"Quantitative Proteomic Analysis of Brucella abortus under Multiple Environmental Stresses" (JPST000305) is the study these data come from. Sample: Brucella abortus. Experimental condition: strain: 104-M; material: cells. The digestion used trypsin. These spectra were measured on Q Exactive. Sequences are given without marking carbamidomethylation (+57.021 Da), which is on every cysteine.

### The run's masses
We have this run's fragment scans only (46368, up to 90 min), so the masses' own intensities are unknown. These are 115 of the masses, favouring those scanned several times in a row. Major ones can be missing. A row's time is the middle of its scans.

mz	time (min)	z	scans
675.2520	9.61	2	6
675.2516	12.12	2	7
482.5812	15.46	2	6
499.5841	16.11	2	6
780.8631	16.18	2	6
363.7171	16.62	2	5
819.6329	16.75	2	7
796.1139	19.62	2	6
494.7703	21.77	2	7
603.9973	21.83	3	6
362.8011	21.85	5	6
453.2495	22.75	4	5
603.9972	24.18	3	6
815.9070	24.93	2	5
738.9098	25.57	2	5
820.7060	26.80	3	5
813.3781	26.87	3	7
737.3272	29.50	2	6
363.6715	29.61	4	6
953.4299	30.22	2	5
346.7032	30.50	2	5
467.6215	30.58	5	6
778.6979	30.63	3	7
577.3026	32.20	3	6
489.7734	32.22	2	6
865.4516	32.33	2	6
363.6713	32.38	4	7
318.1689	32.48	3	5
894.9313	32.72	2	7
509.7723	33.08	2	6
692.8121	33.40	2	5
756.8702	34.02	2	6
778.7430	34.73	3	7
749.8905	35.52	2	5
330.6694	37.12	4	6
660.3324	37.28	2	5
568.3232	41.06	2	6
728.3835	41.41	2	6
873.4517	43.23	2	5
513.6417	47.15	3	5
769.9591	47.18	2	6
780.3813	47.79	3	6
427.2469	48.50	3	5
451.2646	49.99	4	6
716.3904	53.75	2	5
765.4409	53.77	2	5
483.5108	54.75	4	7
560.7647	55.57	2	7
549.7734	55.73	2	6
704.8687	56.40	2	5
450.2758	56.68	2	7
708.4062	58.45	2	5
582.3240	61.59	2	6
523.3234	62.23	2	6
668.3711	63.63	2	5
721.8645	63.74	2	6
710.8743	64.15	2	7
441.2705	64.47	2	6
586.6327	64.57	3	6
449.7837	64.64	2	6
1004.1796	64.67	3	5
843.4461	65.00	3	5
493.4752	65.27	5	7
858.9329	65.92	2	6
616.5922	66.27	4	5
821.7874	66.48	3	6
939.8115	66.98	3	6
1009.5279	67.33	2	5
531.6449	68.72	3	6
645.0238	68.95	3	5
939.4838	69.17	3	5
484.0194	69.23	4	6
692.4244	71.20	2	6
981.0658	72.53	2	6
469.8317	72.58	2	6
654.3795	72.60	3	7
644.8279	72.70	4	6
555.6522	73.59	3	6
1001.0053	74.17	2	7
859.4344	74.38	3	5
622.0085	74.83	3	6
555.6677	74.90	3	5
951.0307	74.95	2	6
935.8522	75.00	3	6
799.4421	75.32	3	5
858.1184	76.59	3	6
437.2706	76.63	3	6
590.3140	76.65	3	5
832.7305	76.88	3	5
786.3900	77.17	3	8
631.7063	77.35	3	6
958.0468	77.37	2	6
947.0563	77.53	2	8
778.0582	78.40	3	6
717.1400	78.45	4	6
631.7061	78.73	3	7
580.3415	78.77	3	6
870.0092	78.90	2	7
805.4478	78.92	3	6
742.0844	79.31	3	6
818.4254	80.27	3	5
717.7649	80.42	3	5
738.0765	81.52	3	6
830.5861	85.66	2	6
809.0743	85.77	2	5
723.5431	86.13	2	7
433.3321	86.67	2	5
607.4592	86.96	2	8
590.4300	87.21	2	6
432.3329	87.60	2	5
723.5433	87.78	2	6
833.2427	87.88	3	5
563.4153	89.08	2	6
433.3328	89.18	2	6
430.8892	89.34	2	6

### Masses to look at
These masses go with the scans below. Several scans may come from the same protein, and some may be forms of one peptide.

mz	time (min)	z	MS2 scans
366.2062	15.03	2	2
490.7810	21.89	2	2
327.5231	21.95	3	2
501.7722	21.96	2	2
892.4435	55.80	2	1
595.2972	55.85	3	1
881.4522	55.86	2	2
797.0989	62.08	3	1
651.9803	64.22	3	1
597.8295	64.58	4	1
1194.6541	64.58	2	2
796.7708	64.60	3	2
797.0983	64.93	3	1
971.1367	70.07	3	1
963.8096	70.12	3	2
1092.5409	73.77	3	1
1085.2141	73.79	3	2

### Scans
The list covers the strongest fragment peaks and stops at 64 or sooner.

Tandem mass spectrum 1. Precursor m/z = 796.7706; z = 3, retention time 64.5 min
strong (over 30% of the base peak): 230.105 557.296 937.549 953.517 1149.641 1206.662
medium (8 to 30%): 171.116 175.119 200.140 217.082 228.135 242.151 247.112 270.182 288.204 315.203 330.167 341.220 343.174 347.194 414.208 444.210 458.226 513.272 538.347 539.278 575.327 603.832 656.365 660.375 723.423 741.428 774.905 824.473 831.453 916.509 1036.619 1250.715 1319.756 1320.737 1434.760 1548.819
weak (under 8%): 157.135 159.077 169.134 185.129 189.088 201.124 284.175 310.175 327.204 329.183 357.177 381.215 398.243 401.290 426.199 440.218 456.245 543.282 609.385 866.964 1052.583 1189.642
Peak assignments:
175.119,y1+ +R
288.204,y2+ +L
401.290,y3+ +L
538.347,y4+ +H
609.385,y5+ +A
723.423,y6+ +N
824.473,y7+ +T
953.517,y8+ +E
1052.583,y9+ +V
1149.641,y10+ +P
575.327,y10++
1206.662,y11+ +G
603.832,y11++
1319.756,y12+ +L
660.375,y12++
1434.760,y13+ +D
1548.819,y14+ +N
774.905,y14++
831.453,y15++ +I
866.964,y16++ +A
916.509,y17++ +V
217.082,b2+ +TD
330.167,b3+ +I
458.226,b4+ +Q
557.296,b5+ +V
656.365,b6+ +V
1189.642,y11-NH3+
440.218,b4-H2O+
539.278,b5-H2O+
189.088,a2+
157.135,AI-CO internal
185.129,AI internal
200.140,QV-CO internal
228.135,QV internal
242.151,IQ internal
270.182,VVA internal
327.204,QVV internal
341.220,IQV internal
357.177,DIQ internal
398.243,QVVA internal
444.210,VETN internal
456.245,DIQV internal
Rank 1: TDIQVVAINDLGPVETNAHLLR - 99%
Protein: Glyceraldehyde-3-phosphate dehydrogenase (gap, Q57BF2)
Likely also present: TGAIVDVPVGPELLGR, 2+, precursor 796.96. Ions: b2+ 159.077, y7+ 741.428, y9+ 937.549, y10+ 1036.619, y12+ 1250.715

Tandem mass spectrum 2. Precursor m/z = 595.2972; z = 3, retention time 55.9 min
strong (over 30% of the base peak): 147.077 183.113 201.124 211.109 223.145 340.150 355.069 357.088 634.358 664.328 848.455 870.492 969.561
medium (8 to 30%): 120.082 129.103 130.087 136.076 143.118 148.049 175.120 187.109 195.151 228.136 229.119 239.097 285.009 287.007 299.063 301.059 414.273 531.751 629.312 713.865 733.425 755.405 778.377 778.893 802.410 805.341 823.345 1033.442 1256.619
Peak assignments:
414.273,y4+
634.358,y6+ +GY
733.425,y7+ +V
848.455,y8+ +D
1256.619,y12+
664.328,y13++ +A
713.865,y14++ +V
229.119,b2+ +EV
823.345,b8+
129.103,y1-H2O+
130.087,y1-NH3+
211.109,b2-H2O+
340.150,b3-H2O+
805.341,b8-H2O+
1033.442,b10-H2O+
201.124,a2+
228.136,VAG internal
136.076,Imm-Y
Rank 1: EVEVAGDTIDVGYGPIK with a sodium ion in place of a proton (+21.982 Da) (unlocalised) - 90%
Protein: Glyceraldehyde-3-phosphate dehydrogenase (gap, Q57BF2)

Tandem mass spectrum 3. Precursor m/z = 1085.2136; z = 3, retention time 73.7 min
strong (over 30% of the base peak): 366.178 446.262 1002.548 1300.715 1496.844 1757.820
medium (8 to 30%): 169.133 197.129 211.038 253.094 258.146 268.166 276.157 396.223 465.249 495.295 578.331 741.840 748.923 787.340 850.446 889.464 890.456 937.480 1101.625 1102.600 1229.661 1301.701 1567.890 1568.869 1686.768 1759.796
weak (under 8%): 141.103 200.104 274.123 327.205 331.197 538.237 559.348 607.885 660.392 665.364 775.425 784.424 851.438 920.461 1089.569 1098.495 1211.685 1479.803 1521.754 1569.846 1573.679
Peak assignments:
276.157,y2+ +EK
446.262,y4+ +GI
559.348,y5+ +I
660.392,y6+ +T
775.425,y7+ +D
889.464,y8+ +N
1002.548,y9+ +L
1101.625,y10+ +V
1229.661,y11+ +Q
1300.715,y12+ +A
1496.844,y14+ +PV
748.923,y14++
1567.890,y15+ +A
253.094,b2+ +DH
366.178,b3+ +L
465.249,b4+ +V
578.331,b5+ +I
665.364,b6+ +S
850.446,b8+ +NA
937.480,b9+ +S
1573.679,b14+
787.340,b14++
1686.768,b15+ +L
1757.820,b16+ +A
258.146,y2-H2O+
1211.685,y11-H2O+
1479.803,y14-NH3+
920.461,b9-NH3+
169.133,PV-CO internal
197.129,PV internal
200.104,AQ internal
268.166,APV internal
274.123,CL internal
327.205,VLN internal
495.295,PVAQV internal
Rank 1: DHLVISNASCTTNCLAPVAQVLNDTIGIEK - 99%
Protein: Glyceraldehyde-3-phosphate dehydrogenase (gap, Q57BF2)

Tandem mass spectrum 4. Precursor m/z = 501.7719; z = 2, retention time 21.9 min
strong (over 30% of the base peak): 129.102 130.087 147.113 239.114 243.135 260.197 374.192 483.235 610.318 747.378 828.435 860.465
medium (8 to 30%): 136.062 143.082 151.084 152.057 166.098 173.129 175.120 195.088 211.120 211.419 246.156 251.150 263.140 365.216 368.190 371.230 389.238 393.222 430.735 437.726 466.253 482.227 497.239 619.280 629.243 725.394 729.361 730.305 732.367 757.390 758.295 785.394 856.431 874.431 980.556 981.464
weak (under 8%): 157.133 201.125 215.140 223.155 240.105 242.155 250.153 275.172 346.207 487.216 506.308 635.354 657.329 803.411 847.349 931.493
Peak assignments:
147.113,y1+ +K
275.172,y3+ +GA
346.207,y4+ +A
497.239,y5+ +E[Cation:Na]
610.318,y6+ +L
747.378,y7+ +H
374.192,y7++
860.465,y8+ +L
430.735,y8++
931.493,y9+ +A
466.253,y9++
143.082,b2+ +AA
393.222,b4+ +LH
506.308,b5+ +L
657.329,b6+ +E[Cation:Na]
785.394,b8+ +AG
856.431,b9+ +A
129.102,y1-H2O+
130.087,y1-NH3+
201.125,y2-NH3+
729.361,y7-H2O+
828.435,a9+
223.155,LH-CO internal
251.150,LH internal
Rank 1: AALHLEAGAK, carrying a sodium ion in place of a proton (+21.982 Da) at an undetermined site - 90%
Protein: Glyceraldehyde-3-phosphate dehydrogenase (gap, Q57BF2)

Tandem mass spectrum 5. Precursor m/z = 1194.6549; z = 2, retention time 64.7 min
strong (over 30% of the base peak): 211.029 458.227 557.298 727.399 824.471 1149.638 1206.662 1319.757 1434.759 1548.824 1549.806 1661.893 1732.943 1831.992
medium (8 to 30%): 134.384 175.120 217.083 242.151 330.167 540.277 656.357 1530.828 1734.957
Same neutral mass as scan 1, at another charge and at about the same time. Shared peaks include that scan's b6+, y1+, y7+, y10+, y11+, y12+, y13+ and y14+.
Peak assignments:
175.120,y1+ +R
824.471,y7+
1149.638,y10+ +PVE
1206.662,y11+ +G
1319.757,y12+ +L
1434.759,y13+ +D
1548.824,y14+ +N
1661.893,y15+ +I
1732.943,y16+ +A
1831.992,y17+ +V
217.083,b2+ +TD
330.167,b3+ +I
458.227,b4+ +Q
557.298,b5+ +V
656.357,b6+ +V
727.399,b7+ +A
1530.828,y14-H2O+
242.151,IQ internal
Rank 1: TDIQVVAINDLGPVETNAHLLR - 99%
Protein: Glyceraldehyde-3-phosphate dehydrogenase (gap, Q57BF2)

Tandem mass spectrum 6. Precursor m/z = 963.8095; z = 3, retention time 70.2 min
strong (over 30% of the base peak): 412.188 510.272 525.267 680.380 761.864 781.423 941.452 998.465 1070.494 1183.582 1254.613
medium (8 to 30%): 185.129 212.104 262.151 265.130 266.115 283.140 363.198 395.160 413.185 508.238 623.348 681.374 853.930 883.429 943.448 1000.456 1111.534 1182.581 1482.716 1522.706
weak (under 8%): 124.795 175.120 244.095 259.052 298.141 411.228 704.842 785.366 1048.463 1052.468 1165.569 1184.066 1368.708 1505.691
Peak assignments:
175.120,y1+ +R
262.151,y2+ +S
363.198,y3+ +T
510.272,y4+ +F
623.348,y5+ +I
680.380,y6+ +G
781.423,y7+ +T
941.452,y8+ +C
1070.494,y9+ +E
1183.582,y10+ +L
1254.613,y11+ +A
1482.716,y13+ +DI
212.104,b2+ +NP
283.140,b3+ +A
412.188,b4+ +E
525.267,b5+ +L
1522.706,b13+
761.864,b13++
853.930,b15++ +IA
1052.468,y9-H2O+
1165.569,y10-H2O+
265.130,b3-H2O+
266.115,b3-NH3+
395.160,b4-NH3+
508.238,b5-NH3+
1505.691,b13-NH3+
185.129,IA internal
244.095,EN internal
298.141,PAE internal
411.228,PAEL internal
Rank 1: NPAELPWKEENVDIALECTGIFTSR - 99%
Protein: Glyceraldehyde-3-phosphate dehydrogenase (gap, Q57BF2)

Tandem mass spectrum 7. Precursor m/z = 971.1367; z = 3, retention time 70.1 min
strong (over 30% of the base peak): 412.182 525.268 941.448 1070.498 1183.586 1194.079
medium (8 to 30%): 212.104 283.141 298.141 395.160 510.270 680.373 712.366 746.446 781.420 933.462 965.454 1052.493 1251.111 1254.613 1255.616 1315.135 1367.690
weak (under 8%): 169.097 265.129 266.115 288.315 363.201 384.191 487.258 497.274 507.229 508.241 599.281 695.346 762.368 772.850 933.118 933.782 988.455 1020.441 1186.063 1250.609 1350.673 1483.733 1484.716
Compared with scan 6, the neutral mass is about 21.98 Da heavier. Recurring here: scan 6's y3+, y4+, y6+, y7+, y8+, y9+, y10+ and y11+. Shifted by that mass, divided by the ion's charge: scan 6's b13++ to 772.850.
Peak assignments:
363.201,y3+ +TSR
510.270,y4+ +F
680.373,y6+ +GI
781.420,y7+ +T
941.448,y8+ +C
1070.498,y9+ +E
1183.586,y10+ +L
1254.613,y11+ +A
1367.690,y12+ +I
988.455,y17++
1052.493,y18++ +K
1194.079,y20++ +PW
1250.609,y21++ +L
1315.135,y22++ +E
1350.673,y23++ +A
933.118,y24+++ +P
212.104,b2+ +NP
283.141,b3+ +A
412.182,b4+ +E
525.268,b5+ +L
772.850,b13++
265.129,b3-H2O+
266.115,b3-NH3+
395.160,b4-NH3+
508.241,b5-NH3+
384.191,a4+
497.274,a5+
965.454,p-NH3+++
169.097,PA internal
298.141,PAE internal
1251.111,y21++ isotope
1255.616,y11+ isotope
Rank 1: NPAELPWKEENVDIALECTGIFTSR, carrying a sodium ion in place of a proton (+21.982 Da) at an undetermined site - 90%
Protein: Glyceraldehyde-3-phosphate dehydrogenase (gap, Q57BF2)

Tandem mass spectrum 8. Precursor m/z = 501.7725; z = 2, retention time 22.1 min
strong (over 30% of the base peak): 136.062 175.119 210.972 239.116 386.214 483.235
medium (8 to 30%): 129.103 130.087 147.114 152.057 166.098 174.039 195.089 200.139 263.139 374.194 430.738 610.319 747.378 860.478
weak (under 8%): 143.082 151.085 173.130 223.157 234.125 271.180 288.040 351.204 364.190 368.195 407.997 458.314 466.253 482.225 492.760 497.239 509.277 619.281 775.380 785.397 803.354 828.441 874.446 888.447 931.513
Same precursor as scan 4 and at about the same time. The peaks in common include that scan's y5+, y6+, y7+, y7++, y8+, y8++, y9+ and y9++.
Peak assignments:
147.114,y1+ +K
497.239,y5+
610.319,y6+ +L
747.378,y7+ +H
374.194,y7++
860.478,y8+ +L
430.738,y8++
931.513,y9+ +A
466.253,y9++
143.082,b2+ +AA
785.397,b8+
129.103,y1-H2O+
130.087,y1-NH3+
200.139,y2-H2O+
492.760,p-H2O++
Rank 1: AALHLEAGAK, carrying a sodium ion in place of a proton (+21.982 Da) at an undetermined site - 90%
Protein: Glyceraldehyde-3-phosphate dehydrogenase (gap, Q57BF2)

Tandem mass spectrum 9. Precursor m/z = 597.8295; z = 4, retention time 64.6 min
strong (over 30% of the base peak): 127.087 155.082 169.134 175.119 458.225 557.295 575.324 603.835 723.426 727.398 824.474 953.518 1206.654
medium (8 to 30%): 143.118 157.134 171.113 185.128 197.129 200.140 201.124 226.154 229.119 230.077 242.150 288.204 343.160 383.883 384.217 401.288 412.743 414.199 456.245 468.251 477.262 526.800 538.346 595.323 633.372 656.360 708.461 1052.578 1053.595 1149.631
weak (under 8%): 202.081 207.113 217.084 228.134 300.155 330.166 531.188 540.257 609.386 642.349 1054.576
The same neutral mass as scan 1, in a different charge state and at about the same time. Shared peaks include that scan's y6+, y7+, y8+, y9+, y10+, y10++, y11+ and y11++.
Peak assignments:
175.119,y1+ +R
288.204,y2+ +L
401.288,y3+ +L
538.346,y4+ +H
609.386,y5+ +A
723.426,y6+ +N
824.474,y7+ +T
412.743,y7++
953.518,y8+ +E
477.262,y8++
1052.578,y9+ +V
526.800,y9++
1149.631,y10+ +P
575.324,y10++
383.883,y10+++
1206.654,y11+ +G
603.835,y11++
217.084,b2+ +TD
330.166,b3+ +I
458.225,b4+ +Q
557.295,b5+ +V
656.360,b6+ +V
727.398,b7+ +A
468.251,y8-H2O++
595.323,y11-NH3++
127.087,GP-CO internal
143.118,VA-CO internal
155.082,GP internal
157.134,AI-CO internal
169.134,PV-CO internal
171.113,VA internal
185.128,AI internal
197.129,PV internal
200.140,QV-CO internal
201.124,DI-CO internal
202.081,ND-CO internal
228.134,QV internal
229.119,DI internal
230.077,ND internal
242.150,IQ internal
343.160,IND internal
414.199,AIND internal
456.245,DIQV internal
384.217,y10+++ isotope
Rank 1: TDIQVVAINDLGPVETNAHLLR - 99%
Protein: Glyceraldehyde-3-phosphate dehydrogenase (gap, Q57BF2)

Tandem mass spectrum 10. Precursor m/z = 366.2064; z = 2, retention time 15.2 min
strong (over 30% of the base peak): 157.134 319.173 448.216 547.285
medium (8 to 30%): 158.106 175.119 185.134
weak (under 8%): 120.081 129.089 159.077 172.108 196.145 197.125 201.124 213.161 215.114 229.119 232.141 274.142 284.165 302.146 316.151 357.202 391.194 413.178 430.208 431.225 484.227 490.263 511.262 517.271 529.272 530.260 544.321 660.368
Peak assignments:
175.119,y1+ +R
232.141,y2+ +G
319.173,y3+ +S
448.216,y4+ +E
547.285,y5+ +V
660.368,y6+ +I
215.114,y2-NH3+
302.146,y3-NH3+
430.208,y4-H2O+
529.272,y5-H2O+
530.260,y5-NH3+
157.134,a2+
357.202,p-H2O++
201.124,VE-CO internal
213.161,IV internal
229.119,VE internal
316.151,VES internal
Rank 1: AIVESGR - 99%
Protein: Glyceraldehyde-3-phosphate dehydrogenase (gap, Q57BF2)

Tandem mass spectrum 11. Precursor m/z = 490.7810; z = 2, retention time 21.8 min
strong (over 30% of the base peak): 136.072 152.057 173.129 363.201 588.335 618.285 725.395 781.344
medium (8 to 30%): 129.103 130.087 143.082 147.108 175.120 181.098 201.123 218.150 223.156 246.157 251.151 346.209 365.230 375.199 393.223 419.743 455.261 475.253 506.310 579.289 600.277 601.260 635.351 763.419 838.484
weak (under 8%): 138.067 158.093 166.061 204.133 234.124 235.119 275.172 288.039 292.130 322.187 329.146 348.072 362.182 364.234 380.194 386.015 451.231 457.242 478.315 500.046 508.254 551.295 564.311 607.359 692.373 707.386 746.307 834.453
Relative to scan 4, the neutral mass is about 21.98 Da lighter. Shared peaks include scan 4's b2+, b4+, b5+, y3+ and y4+. Moved by the same mass: that scan's b6+ to 635.351, b8+ to 763.419, b9+ to 834.453, y5+ to 475.253, y6+ to 588.335.
Peak assignments:
218.150,y2+ +AK
275.172,y3+ +G
346.209,y4+ +A
475.253,y5+ +E
588.335,y6+ +L
725.395,y7+ +H
363.201,y7++
838.484,y8+ +L
419.743,y8++
455.261,y9++ +A
143.082,b2+ +AA
393.223,b4+ +LH
506.310,b5+ +L
635.351,b6+ +E
763.419,b8+ +AG
834.453,b9+ +A
129.103,y1-H2O+
130.087,y1-NH3+
201.123,y2-NH3+
457.242,y5-H2O+
707.386,y7-H2O+
365.230,a4+
478.315,a5+
607.359,a6+
322.187,ALH internal
329.146,EAGA internal
362.182,HLE-H2O internal
364.234,LHL internal
380.194,HLE internal
451.231,HLEA internal
Rank 1: AALHLEAGAK - 99%
Protein: Glyceraldehyde-3-phosphate dehydrogenase (gap, Q57BF2)

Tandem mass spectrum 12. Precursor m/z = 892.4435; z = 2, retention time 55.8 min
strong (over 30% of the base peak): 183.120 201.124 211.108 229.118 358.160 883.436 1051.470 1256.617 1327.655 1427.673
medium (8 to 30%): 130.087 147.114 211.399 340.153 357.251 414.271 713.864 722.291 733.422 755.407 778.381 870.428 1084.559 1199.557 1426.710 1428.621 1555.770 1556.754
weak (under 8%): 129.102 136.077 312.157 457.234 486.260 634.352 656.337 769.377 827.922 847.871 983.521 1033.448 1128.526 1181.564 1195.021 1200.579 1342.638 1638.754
Same neutral mass as scan 2, in a different charge state and at about the same time. A modification may sit on another residue here, which would move the fragments between the two sites. Recurring here: that scan's b2+, y4+, y6+, y7+, y12+ and y14++.
Peak assignments:
147.114,y1+ +K
357.251,y3+ +PI
414.271,y4+ +G
634.352,y6+ +GY
733.422,y7+ +V
870.428,y8+ +D[Cation:Na]
983.521,y9+ +I
1084.559,y10+ +T
1256.617,y12+ +GD
1327.655,y13+ +A
1426.710,y14+ +V
713.864,y14++
1555.770,y15+ +E
778.381,y15++
827.922,y16++ +V
229.118,b2+ +EV
358.160,b3+ +E
457.234,b4+ +V
1051.470,b10+
129.102,y1-H2O+
130.087,y1-NH3+
1181.564,y11-H2O+
769.377,y15-H2O++
211.108,b2-H2O+
340.153,b3-H2O+
1033.448,b10-H2O+
201.124,a2+
883.436,p-H2O++
136.077,Imm-Y
Rank 1: EVEVAGDTIDVGYGPIK and a sodium ion in place of a proton (+21.982 Da), position not fixed by the fragments - 90%
Protein: Glyceraldehyde-3-phosphate dehydrogenase (gap, Q57BF2)

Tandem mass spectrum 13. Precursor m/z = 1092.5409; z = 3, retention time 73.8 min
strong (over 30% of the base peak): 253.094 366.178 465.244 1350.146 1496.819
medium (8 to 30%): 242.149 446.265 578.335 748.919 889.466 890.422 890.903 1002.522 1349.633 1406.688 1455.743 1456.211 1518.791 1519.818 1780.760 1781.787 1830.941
Peak assignments: none
Rank 1: no reliable match

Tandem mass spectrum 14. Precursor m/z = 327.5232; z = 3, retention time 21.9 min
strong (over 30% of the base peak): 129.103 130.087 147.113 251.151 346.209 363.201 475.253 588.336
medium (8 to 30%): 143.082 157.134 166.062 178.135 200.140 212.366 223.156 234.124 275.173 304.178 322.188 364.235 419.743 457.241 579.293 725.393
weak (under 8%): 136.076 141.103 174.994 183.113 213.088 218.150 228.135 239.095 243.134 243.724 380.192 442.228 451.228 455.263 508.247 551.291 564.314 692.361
Same neutral mass as scan 11, in a different charge state and at about the same time. The peaks in common include that scan's y3+, y4+, y5+, y6+, y7+, y7++, y8++ and y9++.
Peak assignments:
147.113,y1+ +K
218.150,y2+ +A
275.173,y3+ +G
346.209,y4+ +A
475.253,y5+ +E
588.336,y6+ +L
725.393,y7+ +H
363.201,y7++
419.743,y8++ +L
455.263,y9++ +A
143.082,b2+ +AA
129.103,y1-H2O+
130.087,y1-NH3+
200.140,y2-H2O+
457.241,y5-H2O+
223.156,LH-CO internal
243.134,LE internal
251.151,LH internal
322.188,ALH internal
364.235,LHL internal
380.192,HLE internal
451.228,HLEA internal
Rank 1: AALHLEAGAK - 99%
Protein: Glyceraldehyde-3-phosphate dehydrogenase (gap, Q57BF2)

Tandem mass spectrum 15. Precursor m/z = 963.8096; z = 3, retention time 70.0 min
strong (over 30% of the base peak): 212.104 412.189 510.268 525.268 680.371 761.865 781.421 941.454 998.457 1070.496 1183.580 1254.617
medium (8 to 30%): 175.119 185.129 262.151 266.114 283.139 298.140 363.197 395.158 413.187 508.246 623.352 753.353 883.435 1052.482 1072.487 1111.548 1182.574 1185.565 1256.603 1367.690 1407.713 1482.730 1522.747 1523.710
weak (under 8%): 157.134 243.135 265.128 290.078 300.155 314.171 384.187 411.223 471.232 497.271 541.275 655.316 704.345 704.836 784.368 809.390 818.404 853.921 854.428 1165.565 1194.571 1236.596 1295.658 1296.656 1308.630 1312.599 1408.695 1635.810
Same precursor as scan 6 and at about the same time. Shared peaks include scan 6's y5+, y6+, y7+, y8+, y9+, y10+, y11+ and y13+.
Peak assignments:
175.119,y1+ +R
262.151,y2+ +S
363.197,y3+ +T
510.268,y4+ +F
623.352,y5+ +I
680.371,y6+ +G
781.421,y7+ +T
941.454,y8+ +C
471.232,y8++
1070.496,y9+ +E
1183.580,y10+ +L
1254.617,y11+ +A
1367.690,y12+ +I
1482.730,y13+ +D
212.104,b2+ +NP
283.139,b3+ +A
412.189,b4+ +E
525.268,b5+ +L
1194.571,b10+
1308.630,b11+ +N
1407.713,b12+ +V
704.345,b12++
761.865,b13++ +D
1635.810,b14+ +I
818.404,b14++
853.921,b15++ +A
1052.482,y9-H2O+
1165.565,y10-H2O+
1236.596,y11-H2O+
265.128,b3-H2O+
266.114,b3-NH3+
395.158,b4-NH3+
508.246,b5-NH3+
753.353,b13-NH3++
809.390,b14-H2O++
384.187,a4+
497.271,a5+
157.134,IA-CO internal
185.129,IA internal
243.135,EL internal
298.140,PAE internal
300.155,DIA internal
314.171,AEL internal
411.223,PAEL internal
541.275,PWKE internal
784.368,PWKEEN internal
854.428,b15++ isotope
Rank 1: NPAELPWKEENVDIALECTGIFTSR - 99%
Protein: Glyceraldehyde-3-phosphate dehydrogenase (gap, Q57BF2)

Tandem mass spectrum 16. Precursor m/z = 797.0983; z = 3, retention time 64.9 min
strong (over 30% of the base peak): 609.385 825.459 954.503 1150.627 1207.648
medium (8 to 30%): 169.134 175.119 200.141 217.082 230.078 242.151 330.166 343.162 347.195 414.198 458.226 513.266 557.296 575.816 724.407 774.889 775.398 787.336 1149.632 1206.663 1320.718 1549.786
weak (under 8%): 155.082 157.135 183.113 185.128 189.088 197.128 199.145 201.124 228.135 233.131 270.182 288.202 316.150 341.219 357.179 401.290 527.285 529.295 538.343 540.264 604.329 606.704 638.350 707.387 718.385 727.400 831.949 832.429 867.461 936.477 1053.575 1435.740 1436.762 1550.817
Compared with scan 5, the neutral mass is about 0.98 Da heavier. Recurring here: scan 5's b2+, b3+, b4+, b5+, b7+ and y1+. Moved by the same mass: scan 5's y7+ to 825.459, y10+ to 1150.627, y11+ to 1207.648, y12+ to 1320.718, y13+ to 1435.740.
Peak assignments:
175.119,y1+ +R
288.202,y2+ +L
401.290,y3+ +L
538.343,y4+ +H
609.385,y5+ +A
724.407,y6+ +N[Deamidated]
825.459,y7+ +T
954.503,y8+ +E
1053.575,y9+ +V
527.285,y9++
1150.627,y10+ +P
575.816,y10++
1207.648,y11+ +G
604.329,y11++
1320.718,y12+ +L
1435.740,y13+ +D
718.385,y13++
1549.786,y14+ +N
775.398,y14++
831.949,y15++ +I
867.461,y16++ +A
217.082,b2+ +TD
330.166,b3+ +I
458.226,b4+ +Q
557.296,b5+ +V
727.400,b7+ +VA
707.387,y6-NH3+
936.477,y8-H2O+
540.264,b5-NH3+
638.350,b6-H2O+
189.088,a2+
529.295,a5+
155.082,GP internal
157.135,AI-CO internal
169.134,PV-CO internal
185.128,AI internal
197.128,PV internal
199.145,VV internal
200.141,QV-CO internal
228.135,QV internal
230.078,ND internal
242.151,IQ internal
270.182,VVA internal
341.219,IQV internal
343.162,IND internal
357.179,DIQ internal
414.198,AIND internal
Rank 1: TDIQVVAINDLGPVETN[Deamidated]AHLLR - 99%
Protein: Glyceraldehyde-3-phosphate dehydrogenase (gap, Q57BF2)

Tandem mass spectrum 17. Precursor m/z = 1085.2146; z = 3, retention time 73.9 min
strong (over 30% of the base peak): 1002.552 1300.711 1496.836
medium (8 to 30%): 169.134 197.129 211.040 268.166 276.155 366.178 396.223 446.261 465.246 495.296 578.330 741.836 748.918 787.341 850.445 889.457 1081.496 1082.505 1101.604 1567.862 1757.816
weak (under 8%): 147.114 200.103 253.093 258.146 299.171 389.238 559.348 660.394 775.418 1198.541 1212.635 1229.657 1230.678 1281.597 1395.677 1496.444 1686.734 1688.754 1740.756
The same precursor as scan 3 and at about the same time. Shared peaks include scan 3's y8+, y9+, y10+, y11+, y12+, y14+, y14++ and y15+.
Peak assignments:
147.114,y1+ +K
276.155,y2+ +E
389.238,y3+ +I
446.261,y4+ +G
559.348,y5+ +I
660.394,y6+ +T
775.418,y7+ +D
889.457,y8+ +N
1002.552,y9+ +L
1101.604,y10+ +V
1229.657,y11+ +Q
1300.711,y12+ +A
1496.836,y14+ +PV
748.918,y14++
1567.862,y15+ +A
253.093,b2+ +DH
366.178,b3+ +L
465.246,b4+ +V
578.330,b5+ +I
850.445,b8+ +SNA
1198.541,b11+ +SCT
787.341,b14++ +TNC
1686.734,b15+ +L
1757.816,b16+ +A
258.146,y2-H2O+
1212.635,y11-NH3+
1281.597,b12-H2O+
1740.756,b16-NH3+
1395.677,b26-H2O++
169.134,PV-CO internal
197.129,PV internal
200.103,AQ internal
268.166,APV internal
299.171,VAQ internal
396.223,PVAQ internal
495.296,PVAQV internal
Rank 1: DHLVISNASCTTNCLAPVAQVLNDTIGIEK - 99%
Protein: Glyceraldehyde-3-phosphate dehydrogenase (gap, Q57BF2)

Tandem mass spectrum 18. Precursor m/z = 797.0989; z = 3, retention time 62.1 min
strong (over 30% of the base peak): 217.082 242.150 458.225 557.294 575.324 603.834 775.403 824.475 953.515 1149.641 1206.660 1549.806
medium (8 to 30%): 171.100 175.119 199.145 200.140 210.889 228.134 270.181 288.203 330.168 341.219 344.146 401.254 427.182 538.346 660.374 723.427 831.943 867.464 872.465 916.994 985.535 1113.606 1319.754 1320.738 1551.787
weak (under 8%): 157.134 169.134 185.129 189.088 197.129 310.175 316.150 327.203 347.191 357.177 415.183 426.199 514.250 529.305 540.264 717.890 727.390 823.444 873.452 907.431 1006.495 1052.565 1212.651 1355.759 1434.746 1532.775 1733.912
The same precursor as scan 16, but 3 min earlier. A modification may sit on another residue here, which would move the fragments between the two sites. The peaks in common include that scan's b5+, y1+, y2+, y4+, y14+, y14++, y15++ and y16++.
Peak assignments:
175.119,y1+ +R
288.203,y2+ +L
538.346,y4+ +HL
723.427,y6+ +NA
824.475,y7+ +T
953.515,y8+ +E
1149.641,y10+ +PV
575.324,y10++
1206.660,y11+ +G
603.834,y11++
1319.754,y12+ +L
660.374,y12++
717.890,y13++ +D
1549.806,y14+ +N[Deamidated]
775.403,y14++
831.943,y15++ +I
1733.912,y16+ +A
867.464,y16++
916.994,y17++ +V
217.082,b2+ +TD
330.168,b3+ +I
458.225,b4+ +Q
557.294,b5+ +V
1532.775,y14-NH3+
540.264,b5-NH3+
189.088,a2+
157.134,AI-CO internal
169.134,PV-CO internal
185.129,AI internal
197.129,PV internal
199.145,VV internal
200.140,QV-CO internal
228.134,QV internal
242.150,IQ internal
270.181,VVA internal
327.203,QVV internal
341.219,IQV internal
344.146,IN[Deamidated]D internal
357.177,DIQ internal
415.183,AIN[Deamidated]D internal
Rank 1: TDIQVVAIN[Deamidated]DLGPVETNAHLLR - 99%
Protein: Glyceraldehyde-3-phosphate dehydrogenase (gap, Q57BF2)

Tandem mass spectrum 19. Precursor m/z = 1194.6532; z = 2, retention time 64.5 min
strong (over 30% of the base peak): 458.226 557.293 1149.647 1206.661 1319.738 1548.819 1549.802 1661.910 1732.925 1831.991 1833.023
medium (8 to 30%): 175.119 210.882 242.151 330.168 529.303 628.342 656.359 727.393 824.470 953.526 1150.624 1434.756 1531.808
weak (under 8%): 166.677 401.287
The same neutral mass as scan 1, at another charge and at about the same time. Shared peaks include that scan's y3+, y7+, y8+, y10+, y11+, y12+, y13+ and y14+.
Peak assignments:
175.119,y1+ +R
401.287,y3+ +LL
824.470,y7+
953.526,y8+ +E
1149.647,y10+ +PV
1206.661,y11+ +G
1319.738,y12+ +L
1434.756,y13+ +D
1548.819,y14+ +N
1661.910,y15+ +I
1732.925,y16+ +A
1831.991,y17+ +V
330.168,b3+ +TDI
458.226,b4+ +Q
557.293,b5+ +V
656.359,b6+ +V
727.393,b7+ +A
1531.808,y14-NH3+
242.151,IQ internal
Rank 1: TDIQVVAINDLGPVETNAHLLR - 99%
Protein: Glyceraldehyde-3-phosphate dehydrogenase (gap, Q57BF2)

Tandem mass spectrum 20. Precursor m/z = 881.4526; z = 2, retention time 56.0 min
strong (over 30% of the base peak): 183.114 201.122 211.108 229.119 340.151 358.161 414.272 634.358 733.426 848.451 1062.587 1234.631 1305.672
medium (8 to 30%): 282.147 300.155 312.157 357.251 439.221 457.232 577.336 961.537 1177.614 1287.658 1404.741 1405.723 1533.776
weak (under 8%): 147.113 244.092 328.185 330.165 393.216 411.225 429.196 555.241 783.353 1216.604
Relative to scan 2, the neutral mass is about 21.98 Da lighter. The peaks in common include scan 2's b2+, y4+, y6+, y7+ and y8+. Moved by the same mass: scan 2's y12+ to 1234.631.
Peak assignments:
147.113,y1+ +K
357.251,y3+ +PI
414.272,y4+ +G
577.336,y5+ +Y
634.358,y6+ +G
733.426,y7+ +V
848.451,y8+ +D
961.537,y9+ +I
1062.587,y10+ +T
1177.614,y11+ +D
1234.631,y12+ +G
1305.672,y13+ +A
1404.741,y14+ +V
1533.776,y15+ +E
229.119,b2+ +EV
358.161,b3+ +E
457.232,b4+ +V
1287.658,y13-H2O+
211.108,b2-H2O+
340.151,b3-H2O+
439.221,b4-H2O+
783.353,b8-H2O+
201.122,a2+
330.165,a3+
244.092,AGD internal
282.147,EVA-H2O internal
300.155,EVA internal
328.185,VEV internal
Rank 1: EVEVAGDTIDVGYGPIK - 99%
Protein: Glyceraldehyde-3-phosphate dehydrogenase (gap, Q57BF2)

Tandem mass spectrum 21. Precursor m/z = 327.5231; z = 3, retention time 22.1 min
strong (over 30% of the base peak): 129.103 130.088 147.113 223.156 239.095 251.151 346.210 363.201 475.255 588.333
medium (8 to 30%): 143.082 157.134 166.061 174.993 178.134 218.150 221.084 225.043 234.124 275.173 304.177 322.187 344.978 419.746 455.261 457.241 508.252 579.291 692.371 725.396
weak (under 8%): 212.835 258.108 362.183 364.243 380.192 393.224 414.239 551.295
Same neutral mass as scan 11, at another charge and at about the same time. The peaks in common include scan 11's y3+, y4+, y5+, y6+, y7+, y7++, y8++ and y9++.
Peak assignments:
147.113,y1+ +K
218.150,y2+ +A
275.173,y3+ +G
346.210,y4+ +A
475.255,y5+ +E
588.333,y6+ +L
725.396,y7+ +H
363.201,y7++
419.746,y8++ +L
455.261,y9++ +A
143.082,b2+ +AA
393.224,b4+ +LH
129.103,y1-H2O+
130.088,y1-NH3+
457.241,y5-H2O+
223.156,LH-CO internal
251.151,LH internal
258.108,EAG internal
322.187,ALH internal
362.183,HLE-H2O internal
380.192,HLE internal
Rank 1: AALHLEAGAK - 99%
Protein: Glyceraldehyde-3-phosphate dehydrogenase (gap, Q57BF2)

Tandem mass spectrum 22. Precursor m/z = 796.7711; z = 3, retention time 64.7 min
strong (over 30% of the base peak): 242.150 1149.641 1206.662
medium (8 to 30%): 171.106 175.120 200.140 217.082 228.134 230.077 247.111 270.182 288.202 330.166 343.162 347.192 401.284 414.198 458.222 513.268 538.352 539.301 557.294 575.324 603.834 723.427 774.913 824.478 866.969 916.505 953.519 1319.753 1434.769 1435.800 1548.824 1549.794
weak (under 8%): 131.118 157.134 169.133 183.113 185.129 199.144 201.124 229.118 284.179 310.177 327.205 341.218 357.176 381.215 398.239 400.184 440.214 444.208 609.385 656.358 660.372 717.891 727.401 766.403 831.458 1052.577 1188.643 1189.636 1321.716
The same neutral mass as scan 19, at another charge and at about the same time. Shared peaks include that scan's y3+, y7+, y8+, y10+, y11+, y12+, y13+ and y14+.
Peak assignments:
175.120,y1+ +R
288.202,y2+ +L
401.284,y3+ +L
538.352,y4+ +H
609.385,y5+ +A
723.427,y6+ +N
824.478,y7+ +T
953.519,y8+ +E
1052.577,y9+ +V
1149.641,y10+ +P
575.324,y10++
1206.662,y11+ +G
603.834,y11++
1319.753,y12+ +L
660.372,y12++
1434.769,y13+ +D
717.891,y13++
1548.824,y14+ +N
774.913,y14++
831.458,y15++ +I
866.969,y16++ +A
916.505,y17++ +V
217.082,b2+ +TD
330.166,b3+ +I
458.222,b4+ +Q
557.294,b5+ +V
656.358,b6+ +V
727.401,b7+ +A
1435.800,b14+
1188.643,y11-H2O+
1189.636,y11-NH3+
766.403,y14-NH3++
440.214,b4-H2O+
157.134,AI-CO internal
185.129,AI internal
199.144,VV internal
200.140,QV-CO internal
201.124,DI-CO internal
228.134,QV internal
229.118,DI internal
230.077,ND internal
242.150,IQ internal
270.182,VVA internal
327.205,QVV internal
341.218,IQV internal
343.162,IND internal
357.176,DIQ internal
398.239,QVVA internal
400.184,NDLG internal
414.198,AIND internal
444.208,VETN internal
Rank 1: TDIQVVAINDLGPVETNAHLLR - 99%
Protein: Glyceraldehyde-3-phosphate dehydrogenase (gap, Q57BF2)

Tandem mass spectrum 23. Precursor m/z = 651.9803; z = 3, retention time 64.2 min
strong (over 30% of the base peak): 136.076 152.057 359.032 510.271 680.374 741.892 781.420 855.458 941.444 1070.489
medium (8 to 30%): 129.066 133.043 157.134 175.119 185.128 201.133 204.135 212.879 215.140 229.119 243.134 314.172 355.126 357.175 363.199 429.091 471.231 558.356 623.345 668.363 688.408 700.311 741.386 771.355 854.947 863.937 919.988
Compared with scan 6, the neutral mass is about 935.49 Da lighter. Shared peaks include scan 6's y1+, y3+, y4+, y5+, y6+, y7+, y8+ and y9+.
Peak assignments:
175.119,y1+ +R
363.199,y3+ +TS
510.271,y4+ +F
623.345,y5+ +I
680.374,y6+ +G
781.420,y7+ +T
941.444,y8+ +C
471.231,y8++
1070.489,y9+ +E
700.311,b6+
771.355,b7+ +A
355.126,b3-H2O+
157.134,IA-CO internal
185.128,IA internal
215.140,LE-CO internal
229.119,DI internal
243.134,LE internal
314.172,ALE internal
133.043,Imm-C(cam)
Rank 1: EENVDIALECTGIFTSR - 99%
Protein: Glyceraldehyde-3-phosphate dehydrogenase (gap, Q57BF2)

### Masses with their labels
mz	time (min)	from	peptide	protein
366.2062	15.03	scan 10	AIVESGR	gap
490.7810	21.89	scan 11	AALHLEAGAK	gap
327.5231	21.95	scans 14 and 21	AALHLEAGAK	gap
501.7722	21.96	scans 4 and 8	AALHLEAGAK with a sodium ion in place of a proton (+21.982 Da) (unlocalised)	gap
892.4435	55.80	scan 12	EVEVAGDTIDVGYGPIK, carrying a sodium ion in place of a proton (+21.982 Da) at an undetermined site	gap
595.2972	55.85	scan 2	EVEVAGDTIDVGYGPIK with a sodium ion in place of a proton (+21.982 Da) (unlocalised)	gap
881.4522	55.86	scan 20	EVEVAGDTIDVGYGPIK	gap
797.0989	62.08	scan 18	TDIQVVAIN[Deamidated]DLGPVETNAHLLR	gap
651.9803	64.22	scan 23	EENVDIALECTGIFTSR	gap
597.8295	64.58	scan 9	TDIQVVAINDLGPVETNAHLLR	gap
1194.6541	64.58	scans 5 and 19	TDIQVVAINDLGPVETNAHLLR	gap
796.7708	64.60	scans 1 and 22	TDIQVVAINDLGPVETNAHLLR	gap
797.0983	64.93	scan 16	TDIQVVAINDLGPVETN[Deamidated]AHLLR	gap
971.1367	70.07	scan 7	NPAELPWKEENVDIALECTGIFTSR and a sodium ion in place of a proton (+21.982 Da), position not fixed by the fragments	gap
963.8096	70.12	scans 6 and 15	NPAELPWKEENVDIALECTGIFTSR	gap
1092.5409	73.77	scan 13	not assigned	-
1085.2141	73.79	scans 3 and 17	DHLVISNASCTTNCLAPVAQVLNDTIGIEK	gap

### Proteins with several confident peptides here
- Scans 1, 2, 3, 4, 5, 6, 7, 8, 9, 10, 11, 12, 14, 15, 16, 17, 18, 19, 20, 21, 22 and 23: 7 peptides of Glyceraldehyde-3-phosphate dehydrogenase (gap, Q57BF2). These scans cover residues 20-48, 59-75, 81-105, 108-117 and 144-173 of its 335 residues.